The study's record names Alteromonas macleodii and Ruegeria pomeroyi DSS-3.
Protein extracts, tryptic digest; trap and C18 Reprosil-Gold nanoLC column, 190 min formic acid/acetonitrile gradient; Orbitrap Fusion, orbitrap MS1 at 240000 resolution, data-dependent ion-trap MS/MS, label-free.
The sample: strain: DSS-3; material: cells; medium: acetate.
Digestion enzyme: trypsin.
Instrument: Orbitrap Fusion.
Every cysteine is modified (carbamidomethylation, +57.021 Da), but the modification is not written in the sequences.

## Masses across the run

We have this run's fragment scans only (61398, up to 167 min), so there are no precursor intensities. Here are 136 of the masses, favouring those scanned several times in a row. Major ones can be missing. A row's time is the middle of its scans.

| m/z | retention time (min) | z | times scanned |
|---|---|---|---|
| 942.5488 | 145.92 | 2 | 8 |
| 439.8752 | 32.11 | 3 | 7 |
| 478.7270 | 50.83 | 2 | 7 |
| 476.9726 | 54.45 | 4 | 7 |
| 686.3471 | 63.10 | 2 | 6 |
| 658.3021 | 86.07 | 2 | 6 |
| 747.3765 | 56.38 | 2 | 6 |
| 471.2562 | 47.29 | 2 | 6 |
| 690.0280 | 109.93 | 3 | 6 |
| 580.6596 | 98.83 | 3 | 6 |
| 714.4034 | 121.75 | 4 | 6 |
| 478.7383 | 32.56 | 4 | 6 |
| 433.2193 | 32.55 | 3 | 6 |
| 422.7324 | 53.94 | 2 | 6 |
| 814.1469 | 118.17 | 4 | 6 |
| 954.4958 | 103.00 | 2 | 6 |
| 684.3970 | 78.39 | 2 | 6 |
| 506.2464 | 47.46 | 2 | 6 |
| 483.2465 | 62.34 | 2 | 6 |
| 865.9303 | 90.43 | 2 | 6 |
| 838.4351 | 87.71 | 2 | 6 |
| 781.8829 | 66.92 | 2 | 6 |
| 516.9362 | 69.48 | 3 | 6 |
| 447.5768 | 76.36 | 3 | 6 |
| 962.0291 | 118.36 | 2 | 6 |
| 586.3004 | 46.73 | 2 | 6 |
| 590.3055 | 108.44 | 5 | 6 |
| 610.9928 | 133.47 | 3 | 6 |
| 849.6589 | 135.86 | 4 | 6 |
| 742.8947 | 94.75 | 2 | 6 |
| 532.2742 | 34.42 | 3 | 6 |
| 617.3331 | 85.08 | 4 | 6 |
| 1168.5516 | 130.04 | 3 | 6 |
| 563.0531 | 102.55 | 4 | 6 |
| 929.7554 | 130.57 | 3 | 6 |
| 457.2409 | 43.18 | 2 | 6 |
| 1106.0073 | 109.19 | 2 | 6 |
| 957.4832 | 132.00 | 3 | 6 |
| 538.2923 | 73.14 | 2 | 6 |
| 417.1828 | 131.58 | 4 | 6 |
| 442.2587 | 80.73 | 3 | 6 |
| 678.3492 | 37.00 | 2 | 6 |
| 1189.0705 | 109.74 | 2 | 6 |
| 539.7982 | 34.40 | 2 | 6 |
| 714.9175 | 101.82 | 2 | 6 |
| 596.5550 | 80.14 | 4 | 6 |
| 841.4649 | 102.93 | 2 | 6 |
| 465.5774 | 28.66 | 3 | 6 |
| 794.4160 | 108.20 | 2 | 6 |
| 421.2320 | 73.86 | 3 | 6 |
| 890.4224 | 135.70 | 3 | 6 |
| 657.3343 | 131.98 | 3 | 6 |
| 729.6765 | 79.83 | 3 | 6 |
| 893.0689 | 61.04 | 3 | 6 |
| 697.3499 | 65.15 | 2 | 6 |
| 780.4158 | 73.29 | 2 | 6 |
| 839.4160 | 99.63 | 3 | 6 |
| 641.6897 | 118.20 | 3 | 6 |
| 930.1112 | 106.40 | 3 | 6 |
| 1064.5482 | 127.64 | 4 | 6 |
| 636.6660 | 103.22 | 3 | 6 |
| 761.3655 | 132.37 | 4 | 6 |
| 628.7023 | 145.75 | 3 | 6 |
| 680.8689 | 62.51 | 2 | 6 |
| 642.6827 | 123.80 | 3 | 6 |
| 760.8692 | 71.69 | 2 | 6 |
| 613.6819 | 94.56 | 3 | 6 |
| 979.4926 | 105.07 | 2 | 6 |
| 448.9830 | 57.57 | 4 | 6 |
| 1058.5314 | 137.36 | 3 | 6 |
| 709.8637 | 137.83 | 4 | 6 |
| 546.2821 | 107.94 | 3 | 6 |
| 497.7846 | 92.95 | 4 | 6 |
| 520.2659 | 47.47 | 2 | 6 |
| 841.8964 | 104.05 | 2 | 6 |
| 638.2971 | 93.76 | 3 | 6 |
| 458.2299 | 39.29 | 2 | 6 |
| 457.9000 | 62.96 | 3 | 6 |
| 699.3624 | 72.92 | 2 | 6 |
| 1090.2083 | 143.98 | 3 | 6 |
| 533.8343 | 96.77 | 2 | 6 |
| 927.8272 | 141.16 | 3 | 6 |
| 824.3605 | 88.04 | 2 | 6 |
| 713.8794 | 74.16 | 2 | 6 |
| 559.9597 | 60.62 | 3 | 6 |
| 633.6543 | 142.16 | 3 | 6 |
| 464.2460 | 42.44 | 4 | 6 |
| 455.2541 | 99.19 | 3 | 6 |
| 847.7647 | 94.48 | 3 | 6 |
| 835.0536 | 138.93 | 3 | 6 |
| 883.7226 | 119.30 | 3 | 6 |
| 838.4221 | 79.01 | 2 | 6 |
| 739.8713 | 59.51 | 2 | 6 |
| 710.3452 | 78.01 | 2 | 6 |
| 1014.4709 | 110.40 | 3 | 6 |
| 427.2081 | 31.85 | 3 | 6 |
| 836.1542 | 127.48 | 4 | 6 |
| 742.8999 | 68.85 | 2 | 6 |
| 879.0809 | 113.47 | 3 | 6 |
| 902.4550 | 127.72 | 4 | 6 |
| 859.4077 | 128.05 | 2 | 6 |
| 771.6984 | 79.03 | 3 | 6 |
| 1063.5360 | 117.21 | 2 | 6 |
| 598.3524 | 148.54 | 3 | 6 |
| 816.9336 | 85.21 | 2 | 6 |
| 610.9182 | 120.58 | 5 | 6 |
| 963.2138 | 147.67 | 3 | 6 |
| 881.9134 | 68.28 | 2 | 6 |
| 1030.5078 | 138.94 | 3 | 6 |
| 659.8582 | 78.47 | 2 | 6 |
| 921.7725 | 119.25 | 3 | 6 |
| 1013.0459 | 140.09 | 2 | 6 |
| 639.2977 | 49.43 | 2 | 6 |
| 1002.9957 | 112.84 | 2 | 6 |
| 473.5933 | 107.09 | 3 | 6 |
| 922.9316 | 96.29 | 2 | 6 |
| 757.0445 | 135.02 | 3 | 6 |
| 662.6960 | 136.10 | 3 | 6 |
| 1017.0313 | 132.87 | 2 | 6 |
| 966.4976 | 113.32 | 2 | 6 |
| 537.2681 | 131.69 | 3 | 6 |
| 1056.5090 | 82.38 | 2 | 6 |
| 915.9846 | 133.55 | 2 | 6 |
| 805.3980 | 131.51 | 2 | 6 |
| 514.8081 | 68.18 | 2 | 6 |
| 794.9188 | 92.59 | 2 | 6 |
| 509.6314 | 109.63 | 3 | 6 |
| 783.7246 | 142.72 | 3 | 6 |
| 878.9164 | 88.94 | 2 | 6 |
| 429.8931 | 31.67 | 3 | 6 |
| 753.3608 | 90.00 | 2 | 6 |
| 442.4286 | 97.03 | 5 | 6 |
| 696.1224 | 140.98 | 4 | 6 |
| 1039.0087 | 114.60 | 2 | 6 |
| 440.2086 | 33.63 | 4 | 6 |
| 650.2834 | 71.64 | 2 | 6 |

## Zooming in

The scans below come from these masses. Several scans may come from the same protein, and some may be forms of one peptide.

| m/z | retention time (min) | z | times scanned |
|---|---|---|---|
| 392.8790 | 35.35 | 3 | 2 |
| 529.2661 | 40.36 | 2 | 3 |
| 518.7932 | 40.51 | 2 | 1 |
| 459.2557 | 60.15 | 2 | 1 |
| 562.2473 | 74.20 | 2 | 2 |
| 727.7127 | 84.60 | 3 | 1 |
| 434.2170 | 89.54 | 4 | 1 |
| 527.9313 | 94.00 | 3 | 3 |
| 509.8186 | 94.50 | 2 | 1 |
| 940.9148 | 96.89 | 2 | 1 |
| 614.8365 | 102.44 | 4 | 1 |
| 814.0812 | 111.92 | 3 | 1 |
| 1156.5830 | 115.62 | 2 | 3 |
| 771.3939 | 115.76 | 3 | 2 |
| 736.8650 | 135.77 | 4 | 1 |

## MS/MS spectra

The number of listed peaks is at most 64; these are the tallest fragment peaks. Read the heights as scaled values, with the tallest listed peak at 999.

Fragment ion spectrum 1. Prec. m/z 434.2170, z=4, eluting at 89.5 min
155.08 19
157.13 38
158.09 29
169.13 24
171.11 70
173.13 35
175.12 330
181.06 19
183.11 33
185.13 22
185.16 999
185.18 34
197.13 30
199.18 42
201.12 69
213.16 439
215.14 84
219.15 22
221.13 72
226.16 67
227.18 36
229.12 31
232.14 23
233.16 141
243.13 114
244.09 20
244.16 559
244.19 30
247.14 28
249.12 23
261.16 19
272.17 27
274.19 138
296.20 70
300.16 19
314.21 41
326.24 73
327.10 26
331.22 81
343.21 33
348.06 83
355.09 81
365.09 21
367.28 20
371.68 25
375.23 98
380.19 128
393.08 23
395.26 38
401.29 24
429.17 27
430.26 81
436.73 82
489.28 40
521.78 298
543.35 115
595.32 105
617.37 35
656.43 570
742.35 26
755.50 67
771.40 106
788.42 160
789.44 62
Top candidate: no confident match
A peptide near this m/z would explain some peaks: LVLLSVPK (2+, m/z 434.80): b2 at 213.16; y2 at 244.16; b3 at 326.24; y4 at 430.26; y5 at 543.35; y6 at 656.43; y7 at 755.50

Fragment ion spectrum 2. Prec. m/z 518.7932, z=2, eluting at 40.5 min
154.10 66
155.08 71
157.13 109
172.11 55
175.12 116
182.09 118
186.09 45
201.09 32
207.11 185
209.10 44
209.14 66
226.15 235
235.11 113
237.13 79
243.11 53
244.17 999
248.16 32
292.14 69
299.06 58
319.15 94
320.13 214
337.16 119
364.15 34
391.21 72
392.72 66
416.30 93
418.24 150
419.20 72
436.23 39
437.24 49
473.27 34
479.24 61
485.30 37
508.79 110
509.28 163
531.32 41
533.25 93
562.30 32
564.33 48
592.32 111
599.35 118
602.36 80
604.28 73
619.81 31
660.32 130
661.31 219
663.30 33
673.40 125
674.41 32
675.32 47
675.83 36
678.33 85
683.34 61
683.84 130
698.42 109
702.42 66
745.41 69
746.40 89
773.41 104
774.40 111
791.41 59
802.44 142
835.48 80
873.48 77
Top candidate: none found
A peptide near this m/z would explain some peaks: QAHVNAGLPK (2+, m/z 517.79): y2 at 244.17; b3 at 337.16; b4 at 436.23; y5 at 485.30; y6 at 599.35; b7 at 678.33; y7 at 698.42; b8 at 791.41; y8 at 835.48

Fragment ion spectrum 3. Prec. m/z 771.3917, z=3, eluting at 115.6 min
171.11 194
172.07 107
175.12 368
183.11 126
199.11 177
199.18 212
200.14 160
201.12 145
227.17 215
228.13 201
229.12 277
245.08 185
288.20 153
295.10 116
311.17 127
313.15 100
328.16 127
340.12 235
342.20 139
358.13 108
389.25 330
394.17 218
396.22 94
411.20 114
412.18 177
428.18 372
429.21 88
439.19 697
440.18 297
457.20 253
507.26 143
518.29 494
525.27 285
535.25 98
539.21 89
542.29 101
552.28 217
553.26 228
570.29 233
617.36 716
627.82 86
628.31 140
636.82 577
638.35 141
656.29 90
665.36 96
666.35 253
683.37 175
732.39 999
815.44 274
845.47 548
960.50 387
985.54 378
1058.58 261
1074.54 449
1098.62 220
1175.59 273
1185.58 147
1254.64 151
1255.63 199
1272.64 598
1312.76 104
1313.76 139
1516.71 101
Top candidate: EGGNVLLLDEPTNDLDVETLR (prob. 0.50); EGGNVILLDEPTNDLDVETLR (prob. 0.50)
Interpreted peaks (best match): y6 at 732.39; y5 at 617.36; b5-H2O at 439.19; y11 at 1272.64; y11²⁺ at 636.82; y7 at 845.47; y4 at 518.29; y9 at 1074.54; y8 at 960.50; int. PTND at 428.18; y1 at 175.12; y3 at 389.25; b5-NH3 at 440.18; int. LD at 229.12; y10 at 1175.59; b5 at 457.20; b7-NH3 at 666.35; b4-H2O at 340.12; b6 at 570.29; b6-NH3 at 553.26; b6-H2O at 552.28; int. LL at 227.17; int. LL-CO at 199.18; y11-H2O isotope at 1255.63; int. PT-CO at 171.11; int. DE at 245.08; int. PT at 199.11; b7 at 683.37; y2 at 288.20; y11-H2O at 1254.64; int. LD-CO at 201.12; y11-NH3²⁺ at 628.31; int. LLD at 342.20; int. GGNV at 328.16; b4 at 358.13; int. GN at 172.07; y13 at 1516.71; a6 at 542.29; int. PTN at 313.15; b7-H2O at 665.36; int. PTNDLD at 656.29; a5 at 429.21; y11-H2O²⁺ at 627.82

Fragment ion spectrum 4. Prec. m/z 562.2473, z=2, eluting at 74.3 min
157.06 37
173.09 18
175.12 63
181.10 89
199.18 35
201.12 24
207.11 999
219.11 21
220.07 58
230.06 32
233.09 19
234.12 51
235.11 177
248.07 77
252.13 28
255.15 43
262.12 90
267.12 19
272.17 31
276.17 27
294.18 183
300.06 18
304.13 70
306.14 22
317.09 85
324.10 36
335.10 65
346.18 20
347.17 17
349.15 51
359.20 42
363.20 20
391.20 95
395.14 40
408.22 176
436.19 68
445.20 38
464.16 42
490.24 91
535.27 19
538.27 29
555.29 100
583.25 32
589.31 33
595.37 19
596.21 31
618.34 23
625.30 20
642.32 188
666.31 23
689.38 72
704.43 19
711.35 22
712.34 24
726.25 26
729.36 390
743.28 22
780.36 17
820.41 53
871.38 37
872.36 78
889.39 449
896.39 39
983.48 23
Top candidate: AYCSSFNFK (prob. 0.99)
Interpreted peaks: a2 at 207.11; y7 at 889.39; y6 at 729.36; y5 at 642.32; y2 at 294.18; b2 at 235.11; y3 at 408.22; y4 at 555.29; y3-NH3 at 391.20; int. FN at 262.12; int. CSS-H2O at 317.09; y7-NH3 at 872.36; int. CS at 248.07; y7-H2O²⁺ at 436.19; int. CSS at 335.10; int. CS-CO at 220.07; int. FN-CO at 234.12; int. SFN at 349.15; b4-H2O at 464.16; b3 at 395.14; y7²⁺ at 445.20; y7-H2O at 871.38; int. YC at 324.10; int. CS-H2O at 230.06; y2-H2O at 276.17; y6-NH3 at 712.34; y6-H2O at 711.35; y5-NH3 at 625.30

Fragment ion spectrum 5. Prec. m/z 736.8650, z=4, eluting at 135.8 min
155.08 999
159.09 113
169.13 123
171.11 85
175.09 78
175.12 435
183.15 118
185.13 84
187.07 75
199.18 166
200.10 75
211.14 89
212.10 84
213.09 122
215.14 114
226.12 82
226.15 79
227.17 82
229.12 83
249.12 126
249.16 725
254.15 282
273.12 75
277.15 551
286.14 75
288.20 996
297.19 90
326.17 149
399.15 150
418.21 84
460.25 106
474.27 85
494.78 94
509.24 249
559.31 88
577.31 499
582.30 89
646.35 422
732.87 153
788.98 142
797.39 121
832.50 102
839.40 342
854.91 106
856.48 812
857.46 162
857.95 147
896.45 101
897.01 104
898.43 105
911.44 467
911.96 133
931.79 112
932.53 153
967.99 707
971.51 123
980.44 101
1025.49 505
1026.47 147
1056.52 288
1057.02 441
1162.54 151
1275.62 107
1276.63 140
Top candidate: GPVAAQTHAPGEDPLDILHWFDAAPYR (prob. 0.90)
Interpreted peaks: b2 at 155.08; y8 at 1025.49; y5 at 577.31; y18²⁺ isotope at 1057.02; y1 at 175.12; y7 at 839.40; y18²⁺ at 1056.52; b3 at 254.15; y9 at 1162.54; int. PGED at 399.15; int. DPL at 326.17; y10 isotope at 1276.63; immonium W at 159.09; y10 at 1275.62; y3-NH3 at 418.21; int. APG at 226.12; a3 at 226.15

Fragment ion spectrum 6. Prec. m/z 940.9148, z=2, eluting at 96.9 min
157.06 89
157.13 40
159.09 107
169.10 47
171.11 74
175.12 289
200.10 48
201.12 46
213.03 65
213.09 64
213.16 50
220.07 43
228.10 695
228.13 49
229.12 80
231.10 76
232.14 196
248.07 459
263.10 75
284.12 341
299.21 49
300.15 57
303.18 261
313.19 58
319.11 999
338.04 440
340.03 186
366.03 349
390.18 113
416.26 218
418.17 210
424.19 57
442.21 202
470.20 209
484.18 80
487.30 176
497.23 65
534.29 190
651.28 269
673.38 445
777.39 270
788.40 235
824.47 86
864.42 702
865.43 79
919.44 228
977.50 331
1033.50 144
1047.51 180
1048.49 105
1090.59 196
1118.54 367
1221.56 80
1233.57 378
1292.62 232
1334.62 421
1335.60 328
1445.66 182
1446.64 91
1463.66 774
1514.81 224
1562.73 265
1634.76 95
Top candidate: SCAVETDAQMDWALAGR (prob. 0.99)
Interpreted peaks: b3 at 319.11; y13 at 1463.66; b2 at 248.07; y6 at 673.38; y12 at 1334.62; y11 at 1233.57; y10 at 1118.54; y1 at 175.12; y14 at 1562.73; y3 at 303.18; y7 at 788.40; y8 at 919.44; y4 at 416.26; b4 at 418.17; y2 at 232.14; y13-H2O at 1445.66; y9 at 1047.51; y5 at 487.30; a4 at 390.18; immonium W at 159.09; y13-NH3 at 1446.64; int. VE at 229.12; int. ET at 231.10; int. AV at 171.11; int. ET-H2O at 213.09; int. ALAG at 313.19; int. AVE at 300.15; int. AQ at 200.10; int. VE-CO at 201.12; a2 at 220.07

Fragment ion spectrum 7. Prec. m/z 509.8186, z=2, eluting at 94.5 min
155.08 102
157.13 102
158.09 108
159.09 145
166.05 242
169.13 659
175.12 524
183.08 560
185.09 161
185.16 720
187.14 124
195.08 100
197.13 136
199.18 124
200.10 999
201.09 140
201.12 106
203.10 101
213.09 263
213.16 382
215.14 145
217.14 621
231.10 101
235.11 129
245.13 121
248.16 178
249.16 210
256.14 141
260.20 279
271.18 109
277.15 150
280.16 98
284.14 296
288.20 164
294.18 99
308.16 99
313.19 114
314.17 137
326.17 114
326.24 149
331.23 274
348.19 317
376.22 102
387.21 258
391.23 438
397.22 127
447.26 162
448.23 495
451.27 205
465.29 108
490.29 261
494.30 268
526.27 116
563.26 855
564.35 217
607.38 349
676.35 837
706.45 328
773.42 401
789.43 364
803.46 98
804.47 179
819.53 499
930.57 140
Top candidate: AQLVLYALK (prob. 0.99)
Interpreted peaks: b2 at 200.10; b2-NH3 at 183.08; y7 at 819.53; y5 at 607.38; y6 at 706.45; int. LYA at 348.19; y2 at 260.20; y3 at 331.23; y4 at 494.30; int. VLYA at 447.26; int. LVL at 326.24; y8-NH3 at 930.57; b3 at 313.19; int. VLY at 376.22
Another precursor seems to contribute: ETLLDCLR (2+, m/z 510.26): y1 at 175.12; b2 at 231.10; y2 at 288.20; y3 at 448.23; y4 at 563.26; y5 at 676.35; y6 at 789.43

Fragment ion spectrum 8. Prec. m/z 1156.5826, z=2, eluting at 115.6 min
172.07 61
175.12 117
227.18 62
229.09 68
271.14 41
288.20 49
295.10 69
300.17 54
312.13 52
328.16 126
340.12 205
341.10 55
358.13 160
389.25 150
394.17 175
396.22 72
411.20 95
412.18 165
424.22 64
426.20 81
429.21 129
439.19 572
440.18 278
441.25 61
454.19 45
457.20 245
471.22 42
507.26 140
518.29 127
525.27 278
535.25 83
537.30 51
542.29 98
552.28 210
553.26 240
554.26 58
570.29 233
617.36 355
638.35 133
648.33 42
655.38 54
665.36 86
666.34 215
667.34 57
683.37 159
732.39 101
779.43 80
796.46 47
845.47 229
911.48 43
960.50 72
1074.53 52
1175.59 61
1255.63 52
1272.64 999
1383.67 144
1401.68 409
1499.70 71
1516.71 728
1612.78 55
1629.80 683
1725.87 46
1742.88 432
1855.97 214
Top candidate: EGGNVLLLDEPTNDLDVETLR (prob. 0.50); EGGNVILLDEPTNDLDVETLR (prob. 0.50)
Interpreted peaks (best match): y11 at 1272.64; y13 at 1516.71; y14 at 1629.80; b5-H2O at 439.19; y15 at 1742.88; y12 at 1401.68; y5 at 617.36; b5-NH3 at 440.18; b5 at 457.20; b6-NH3 at 553.26; b6 at 570.29; y7 at 845.47; b7-NH3 at 666.34; y16 at 1855.97; b6-H2O at 552.28; b4-H2O at 340.12; b4 at 358.13; b7 at 683.37; y3 at 389.25; y12-H2O at 1383.67; a5 at 429.21; y4 at 518.29; int. GGNV at 328.16; y1 at 175.12; y6 at 732.39; a6 at 542.29; b7-H2O at 665.36; b8-NH3 at 779.43; y8 at 960.50; int. GGN at 229.09; int. LL at 227.18; y10 at 1175.59; int. GN at 172.07; y14-NH3 at 1612.78; a7 at 655.38; y9 at 1074.53; y2 at 288.20; b8 at 796.46; y15-NH3 at 1725.87; b9 at 911.48; int. GNV at 271.14

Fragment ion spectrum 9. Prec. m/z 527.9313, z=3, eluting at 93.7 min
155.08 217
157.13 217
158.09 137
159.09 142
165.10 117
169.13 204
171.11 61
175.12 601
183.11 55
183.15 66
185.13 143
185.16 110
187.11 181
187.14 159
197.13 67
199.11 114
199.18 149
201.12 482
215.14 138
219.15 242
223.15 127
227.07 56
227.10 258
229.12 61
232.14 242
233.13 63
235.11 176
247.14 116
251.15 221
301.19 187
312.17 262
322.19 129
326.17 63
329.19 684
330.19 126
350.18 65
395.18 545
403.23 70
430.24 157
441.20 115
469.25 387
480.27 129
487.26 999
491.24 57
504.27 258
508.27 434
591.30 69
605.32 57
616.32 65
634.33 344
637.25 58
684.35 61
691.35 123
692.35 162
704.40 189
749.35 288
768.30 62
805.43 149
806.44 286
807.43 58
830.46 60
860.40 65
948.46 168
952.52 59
Top candidate: WAHLPVEDFGTPGR (prob. 0.99)
Interpreted peaks: y5 at 487.26; y3 at 329.19; y1 at 175.12; b3 at 395.18; int. VE-CO at 201.12; b4 at 508.27; y5-H2O at 469.25; y6 at 634.33; y7 at 749.35; y3-NH3 at 312.17; y2 at 232.14; int. HL at 251.15; int. PG at 155.08; int. PV-CO at 169.13; b8 at 948.46; y4 at 430.24; immonium W at 159.09; y1-NH3 at 158.09; a4 at 480.27; int. AHL at 322.19; int. HL-CO at 223.15; y3²⁺ at 165.10; int. PVED at 441.20; int. TP at 199.11; int. PV at 197.13; y8-H2O at 860.40; y6-H2O at 616.32; int. PVE at 326.17; int. TP-CO at 171.11; int. VE at 229.12; b5 at 605.32

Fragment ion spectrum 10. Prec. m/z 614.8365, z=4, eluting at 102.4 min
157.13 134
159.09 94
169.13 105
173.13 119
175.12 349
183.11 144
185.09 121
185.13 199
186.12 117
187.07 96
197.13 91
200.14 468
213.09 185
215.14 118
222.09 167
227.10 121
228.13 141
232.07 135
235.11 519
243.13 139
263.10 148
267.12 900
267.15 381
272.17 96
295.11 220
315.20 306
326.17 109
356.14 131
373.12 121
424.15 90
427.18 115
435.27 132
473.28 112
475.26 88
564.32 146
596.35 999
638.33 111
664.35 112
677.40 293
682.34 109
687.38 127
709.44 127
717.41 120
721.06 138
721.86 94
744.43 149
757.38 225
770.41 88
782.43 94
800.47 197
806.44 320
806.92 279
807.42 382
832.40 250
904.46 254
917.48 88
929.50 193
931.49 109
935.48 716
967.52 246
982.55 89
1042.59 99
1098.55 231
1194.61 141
Top candidate: FFGCRPLVVGKPDCLLPVQPR at M+1 (prob. 0.80)
Interpreted peaks: y5 at 596.35; a2 at 267.15; y1 at 175.12; y19³⁺ at 721.06; y6 at 709.44; y2 at 272.17; y8 at 982.55

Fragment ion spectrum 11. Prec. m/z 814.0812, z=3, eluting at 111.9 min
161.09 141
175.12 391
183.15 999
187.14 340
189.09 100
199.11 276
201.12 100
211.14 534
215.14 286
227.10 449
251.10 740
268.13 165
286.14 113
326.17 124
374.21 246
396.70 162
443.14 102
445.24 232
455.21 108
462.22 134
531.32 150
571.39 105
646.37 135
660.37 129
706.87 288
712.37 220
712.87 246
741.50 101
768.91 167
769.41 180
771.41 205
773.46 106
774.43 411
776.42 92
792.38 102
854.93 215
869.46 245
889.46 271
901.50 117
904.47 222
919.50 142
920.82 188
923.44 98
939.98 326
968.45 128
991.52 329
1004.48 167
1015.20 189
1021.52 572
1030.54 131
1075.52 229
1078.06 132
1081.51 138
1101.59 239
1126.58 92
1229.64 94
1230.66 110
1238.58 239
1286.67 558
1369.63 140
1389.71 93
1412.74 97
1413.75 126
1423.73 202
Top candidate: STPIYAVGDIHGQAEQLETALAR (prob. 0.90)
Interpreted peaks: y19²⁺ at 1021.52; y12 at 1286.67; y1 at 175.12; y18²⁺ at 939.98; int. PIY at 374.21; y13²⁺ isotope at 712.87; y10 at 1101.59; int. PIYA at 445.24; y17²⁺ at 904.47; y13²⁺ at 712.37; y16²⁺ at 854.93; b8-H2O at 771.41; y13 at 1423.73; y14²⁺ isotope at 769.41; y14²⁺ at 768.91; b3-H2O at 268.13; y5 at 531.32; a2 at 161.09; y20²⁺ at 1078.06; y9 at 1030.54; y6 at 660.37; y8 at 901.50; b3 at 286.14; y7 at 773.46; b2 at 189.09; y11 at 1229.64; y21²⁺ at 1126.58

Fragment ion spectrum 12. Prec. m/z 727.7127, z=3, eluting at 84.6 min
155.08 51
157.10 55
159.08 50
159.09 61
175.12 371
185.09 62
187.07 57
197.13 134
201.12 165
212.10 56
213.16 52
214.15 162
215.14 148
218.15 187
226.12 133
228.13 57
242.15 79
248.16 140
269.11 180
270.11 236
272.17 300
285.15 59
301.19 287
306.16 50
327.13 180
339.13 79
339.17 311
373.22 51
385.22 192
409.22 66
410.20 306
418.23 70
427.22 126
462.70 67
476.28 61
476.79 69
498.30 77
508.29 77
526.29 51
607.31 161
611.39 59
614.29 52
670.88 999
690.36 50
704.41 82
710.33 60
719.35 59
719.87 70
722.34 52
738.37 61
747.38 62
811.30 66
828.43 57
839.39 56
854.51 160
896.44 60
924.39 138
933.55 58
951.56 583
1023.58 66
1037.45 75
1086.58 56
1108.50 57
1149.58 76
Top candidate: QLNAVYGGPGDSAPSGVLLHTK (prob. 0.90)
Interpreted peaks: y9 at 951.56; b3-NH3 at 339.17; b4-NH3 at 410.20; int. PGD at 270.11; y3 at 385.22; int. GPGD at 327.13; a2 at 214.15; y8 at 854.51; y2 at 248.16; b4 at 427.22; b2 at 242.15; y4 at 498.30; b5-H2O at 508.29; y9²⁺ isotope at 476.79; b4-H2O at 409.22; y16-NH3²⁺ at 738.37; y9²⁺ at 476.28; int. NAV at 285.15; y5 at 611.39; y9-H2O at 933.55; int. GGP at 212.10; b5 at 526.29

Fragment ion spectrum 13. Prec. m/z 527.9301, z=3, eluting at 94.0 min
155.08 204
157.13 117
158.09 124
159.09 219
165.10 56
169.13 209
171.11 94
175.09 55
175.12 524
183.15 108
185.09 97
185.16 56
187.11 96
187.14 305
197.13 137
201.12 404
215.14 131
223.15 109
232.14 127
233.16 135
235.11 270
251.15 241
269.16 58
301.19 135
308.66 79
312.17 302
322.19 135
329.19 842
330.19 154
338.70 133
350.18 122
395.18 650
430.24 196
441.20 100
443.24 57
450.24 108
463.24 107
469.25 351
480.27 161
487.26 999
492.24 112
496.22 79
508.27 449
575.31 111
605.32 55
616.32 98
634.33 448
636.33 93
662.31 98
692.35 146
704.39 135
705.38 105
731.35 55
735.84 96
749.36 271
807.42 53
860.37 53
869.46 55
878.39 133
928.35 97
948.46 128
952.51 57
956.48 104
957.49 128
The same precursor as scan 9 and at about the same time. Recurring here: that scan's y1, y2, y3, y3²⁺, y4, y5, y6 and y7.
Top candidate: WAHLPVEDFGTPGR (prob. 0.99)
Interpreted peaks: y5 at 487.26; y3 at 329.19; b3 at 395.18; y1 at 175.12; b4 at 508.27; y6 at 634.33; y5-H2O at 469.25; y3-NH3 at 312.17; y7 at 749.36; int. HL at 251.15; immonium W at 159.09; int. PV-CO at 169.13; int. PG at 155.08; y4 at 430.24; a4 at 480.27; int. PV at 197.13; b6 at 704.39; int. AHL at 322.19; y8 at 878.39; b8 at 948.46; y2 at 232.14; y1-NH3 at 158.09; int. HL-CO at 223.15; int. PVED at 441.20; y6-H2O at 616.32; y6-H2O²⁺ at 308.66; y3²⁺ at 165.10; y7-H2O at 731.35; b5 at 605.32

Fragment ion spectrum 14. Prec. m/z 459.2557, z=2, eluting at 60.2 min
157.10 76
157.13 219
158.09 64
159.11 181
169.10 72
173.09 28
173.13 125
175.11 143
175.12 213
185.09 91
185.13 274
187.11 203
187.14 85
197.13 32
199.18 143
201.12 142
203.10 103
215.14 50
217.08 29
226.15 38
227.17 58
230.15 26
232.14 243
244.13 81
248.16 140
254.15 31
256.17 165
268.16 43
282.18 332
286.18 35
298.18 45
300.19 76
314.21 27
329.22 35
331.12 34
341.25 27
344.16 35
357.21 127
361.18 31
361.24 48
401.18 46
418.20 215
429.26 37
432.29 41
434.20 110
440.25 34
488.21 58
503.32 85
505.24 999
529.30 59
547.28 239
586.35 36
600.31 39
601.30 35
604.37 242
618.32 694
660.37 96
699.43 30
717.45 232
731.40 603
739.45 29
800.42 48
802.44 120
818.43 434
Top candidate: VSLLSGGER (prob. 0.99)
Interpreted peaks: y5 at 505.24; y6 at 618.32; y7 at 731.40; y8 at 818.43; b3-H2O at 282.18; y4 at 418.20; y1 at 175.12; b2 at 187.11; a2 at 159.11; int. LL-CO at 199.18; int. SL at 201.12; int. SL-CO at 173.13; b3 at 300.19; b2-H2O at 169.10; y1-NH3 at 158.09; y5-NH3 at 488.21; int. LL at 227.17; y8-H2O at 800.42; y4-NH3 at 401.18; y6-H2O at 600.31; y3-NH3 at 344.16; y6-NH3 at 601.30; int. SGGE at 331.12; y3 at 361.18; int. SLL at 314.21
Another precursor seems to contribute: IAAIISDGR (2+, m/z 458.27): b2 at 185.13; y2 at 232.14; b3 at 256.17; y4 at 434.20; y5 at 547.28; y6 at 660.37; y8 at 802.44

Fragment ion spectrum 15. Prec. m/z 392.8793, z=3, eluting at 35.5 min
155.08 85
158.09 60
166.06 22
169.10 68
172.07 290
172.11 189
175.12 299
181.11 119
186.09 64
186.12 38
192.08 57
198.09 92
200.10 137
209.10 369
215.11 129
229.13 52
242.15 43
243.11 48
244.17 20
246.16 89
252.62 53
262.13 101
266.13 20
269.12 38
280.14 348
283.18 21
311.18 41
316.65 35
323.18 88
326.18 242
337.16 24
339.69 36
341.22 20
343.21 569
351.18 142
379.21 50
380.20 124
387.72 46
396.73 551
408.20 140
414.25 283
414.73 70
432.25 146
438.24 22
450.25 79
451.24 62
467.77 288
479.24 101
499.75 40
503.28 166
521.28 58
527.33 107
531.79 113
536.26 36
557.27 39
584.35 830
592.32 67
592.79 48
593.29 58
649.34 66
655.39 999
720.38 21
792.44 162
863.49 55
Top candidate: GGGAAAHAGLAPAR (prob. 0.99)
Interpreted peaks: y7 at 655.39; y6 at 584.35; y3 at 343.21; y8²⁺ at 396.73; int. AH at 209.10; int. AAH at 280.14; y1 at 175.12; b3 at 172.07; y10²⁺ at 467.77; y4 at 414.25; y3-NH3 at 326.18; y3²⁺ at 172.11; y11²⁺ at 503.28; y8 at 792.44; y9²⁺ at 432.25; int. AAAH at 351.18; int. GAA at 200.10; a4 at 215.11; int. AH-CO at 181.11; y12²⁺ at 531.79; y5 at 527.33; y2 at 246.16; int. AP at 169.10; int. GGA at 186.09; y1-NH3 at 158.09; y9 at 863.49; b7-H2O²⁺ at 252.62; y2-NH3 at 229.13; int. HAGL at 379.21; b4 at 243.11; int. AGL at 242.15; b9-H2O²⁺ at 316.65; int. AHAG at 337.16; int. HAG at 266.13

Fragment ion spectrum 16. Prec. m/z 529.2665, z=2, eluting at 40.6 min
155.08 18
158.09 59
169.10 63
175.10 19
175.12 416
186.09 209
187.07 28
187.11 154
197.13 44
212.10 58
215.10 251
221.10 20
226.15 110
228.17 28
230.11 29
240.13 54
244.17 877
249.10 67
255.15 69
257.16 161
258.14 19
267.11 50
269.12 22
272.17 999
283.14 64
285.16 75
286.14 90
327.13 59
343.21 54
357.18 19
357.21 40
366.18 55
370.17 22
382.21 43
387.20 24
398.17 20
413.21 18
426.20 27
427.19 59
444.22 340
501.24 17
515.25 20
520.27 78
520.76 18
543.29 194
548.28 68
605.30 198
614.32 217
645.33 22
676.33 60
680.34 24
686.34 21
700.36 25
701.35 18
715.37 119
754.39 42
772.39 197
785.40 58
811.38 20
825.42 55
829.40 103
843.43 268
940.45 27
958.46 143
Top candidate: VDAGTAVGPDR (prob. 0.98)
Interpreted peaks: y1 at 175.12; y4 at 444.22; y9 at 843.43; b2 at 215.10; b7 at 614.32; y8 at 772.39; y5 at 543.29; a2 at 187.11; y10 at 958.46; y7 at 715.37; b3 at 286.14; p-H2O²⁺ at 520.27; y4-NH3 at 427.19; y1-NH3 at 158.09; int. AGT-H2O at 212.10; y9-H2O at 825.42; y8-H2O at 754.39; int. AGT at 230.11; int. DA at 187.07; y10-H2O at 940.45; b5-H2O at 426.20; y3 at 387.20; y3-NH3 at 370.17; b6 at 515.25; a3 at 258.14; int. GP at 155.08; p-NH3²⁺ at 520.76; y9-H2O²⁺ at 413.21

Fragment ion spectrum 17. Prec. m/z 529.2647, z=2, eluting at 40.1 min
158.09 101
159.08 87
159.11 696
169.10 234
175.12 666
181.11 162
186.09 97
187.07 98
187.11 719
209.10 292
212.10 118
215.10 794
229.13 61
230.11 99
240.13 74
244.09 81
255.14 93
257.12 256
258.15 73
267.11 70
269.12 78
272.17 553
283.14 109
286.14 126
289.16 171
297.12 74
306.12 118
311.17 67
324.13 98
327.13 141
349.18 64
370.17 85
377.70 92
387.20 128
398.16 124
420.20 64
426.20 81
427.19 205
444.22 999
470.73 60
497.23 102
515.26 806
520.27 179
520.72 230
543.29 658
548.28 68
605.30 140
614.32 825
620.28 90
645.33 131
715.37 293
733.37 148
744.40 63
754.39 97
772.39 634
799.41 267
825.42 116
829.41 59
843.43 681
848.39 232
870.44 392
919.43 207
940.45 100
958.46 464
The same precursor as scan 16. Recurring here: scan 16's y1, y3, y4, y5, y7, y8, y9 and y10.
Top candidate: VDAGTAVGPDR (prob. 0.99)
Interpreted peaks: y4 at 444.22; b2 at 215.10; a2 at 187.11; y9 at 843.43; y1 at 175.12; y5 at 543.29; y8 at 772.39; y10 at 958.46; y7 at 715.37; y4-NH3 at 427.19; y3 at 387.20; b3 at 286.14; int. AGT-H2O at 212.10; y9-H2O at 825.42; b6-H2O at 497.23; y1-NH3 at 158.09; y10-H2O at 940.45; int. AGT at 230.11; int. DA at 187.07; y8-H2O at 754.39; y8-H2O²⁺ at 377.70; int. GT at 159.08; y3-NH3 at 370.17; int. DAG at 244.09; b5-H2O at 426.20; y7-H2O²⁺ at 349.18; y10-H2O²⁺ at 470.73
Another precursor seems to contribute: SVAGQVPEGGR (2+, m/z 528.77): y3 at 289.16; y5 at 515.26; y6 at 614.32; y8 at 799.41; y9 at 870.44

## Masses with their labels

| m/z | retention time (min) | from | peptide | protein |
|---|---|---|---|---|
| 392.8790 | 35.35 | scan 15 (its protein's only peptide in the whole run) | GGGAAAHAGLAPAR | Uncharacterized protein (Q5LXE2) (rests on one peptide) |
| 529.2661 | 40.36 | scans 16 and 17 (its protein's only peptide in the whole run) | VDAGTAVGPDR | coaX (rests on one peptide) |
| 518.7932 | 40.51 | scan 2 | no label | - |
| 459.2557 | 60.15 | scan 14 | VSLLSGGER | ettA |
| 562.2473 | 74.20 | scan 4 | AYCSSFNFK | ettA |
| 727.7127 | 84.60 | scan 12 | QLNAVYGGPGDSAPSGVLLHTK | Uncharacterized protein (Q5LWI3) |
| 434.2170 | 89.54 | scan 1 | no label | - |
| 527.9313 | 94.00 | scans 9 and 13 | WAHLPVEDFGTPGR | Tyrosine specific protein phosphatases domain-containing protein (Q5LML5) |
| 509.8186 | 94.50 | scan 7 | AQLVLYALK | Tyrosine specific protein phosphatases domain-containing protein (Q5LML5) |
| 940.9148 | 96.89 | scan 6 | SCAVETDAQMDWALAGR | Tyrosine specific protein phosphatases domain-containing protein (Q5LML5) |
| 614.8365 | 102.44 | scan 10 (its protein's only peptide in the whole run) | FFGCRPLVVGKPDCLLPVQPR at M+1 (uncertain) | coaX, if the peptide is right (rests on one peptide) |
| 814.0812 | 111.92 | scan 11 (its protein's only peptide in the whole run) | STPIYAVGDIHGQAEQLETALAR | Serine/threonine protein phosphatase family protein (Q5LN54) (rests on one peptide) |
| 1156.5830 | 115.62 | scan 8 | EGGNVLLLDEPTNDLDVETLR (I or L uncertain) | ettA |
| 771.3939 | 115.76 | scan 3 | EGGNVLLLDEPTNDLDVETLR (I or L uncertain) | ettA |
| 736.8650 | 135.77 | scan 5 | GPVAAQTHAPGEDPLDILHWFDAAPYR | Uncharacterized protein (Q5LWI3) |

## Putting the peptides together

- Scans 3, 4, 8 and 14: 3 peptides of Energy-dependent translational throttle protein EttA (ettA, Q5LW96). These scans cover residues 422-430, 438-446 and 457-477 of its 551 residues.
- Scans 5 and 12: 2 peptides of Uncharacterized protein (SPO0037, Q5LWI3). These scans cover residues 179-205 and 262-283 of its 349 residues.
- Scans 6, 7, 9 and 13: 3 peptides of Tyrosine specific protein phosphatases domain-containing protein (SPO3548, Q5LML5). These scans cover residues 2-10, 71-84 and 145-161 of its 165 residues.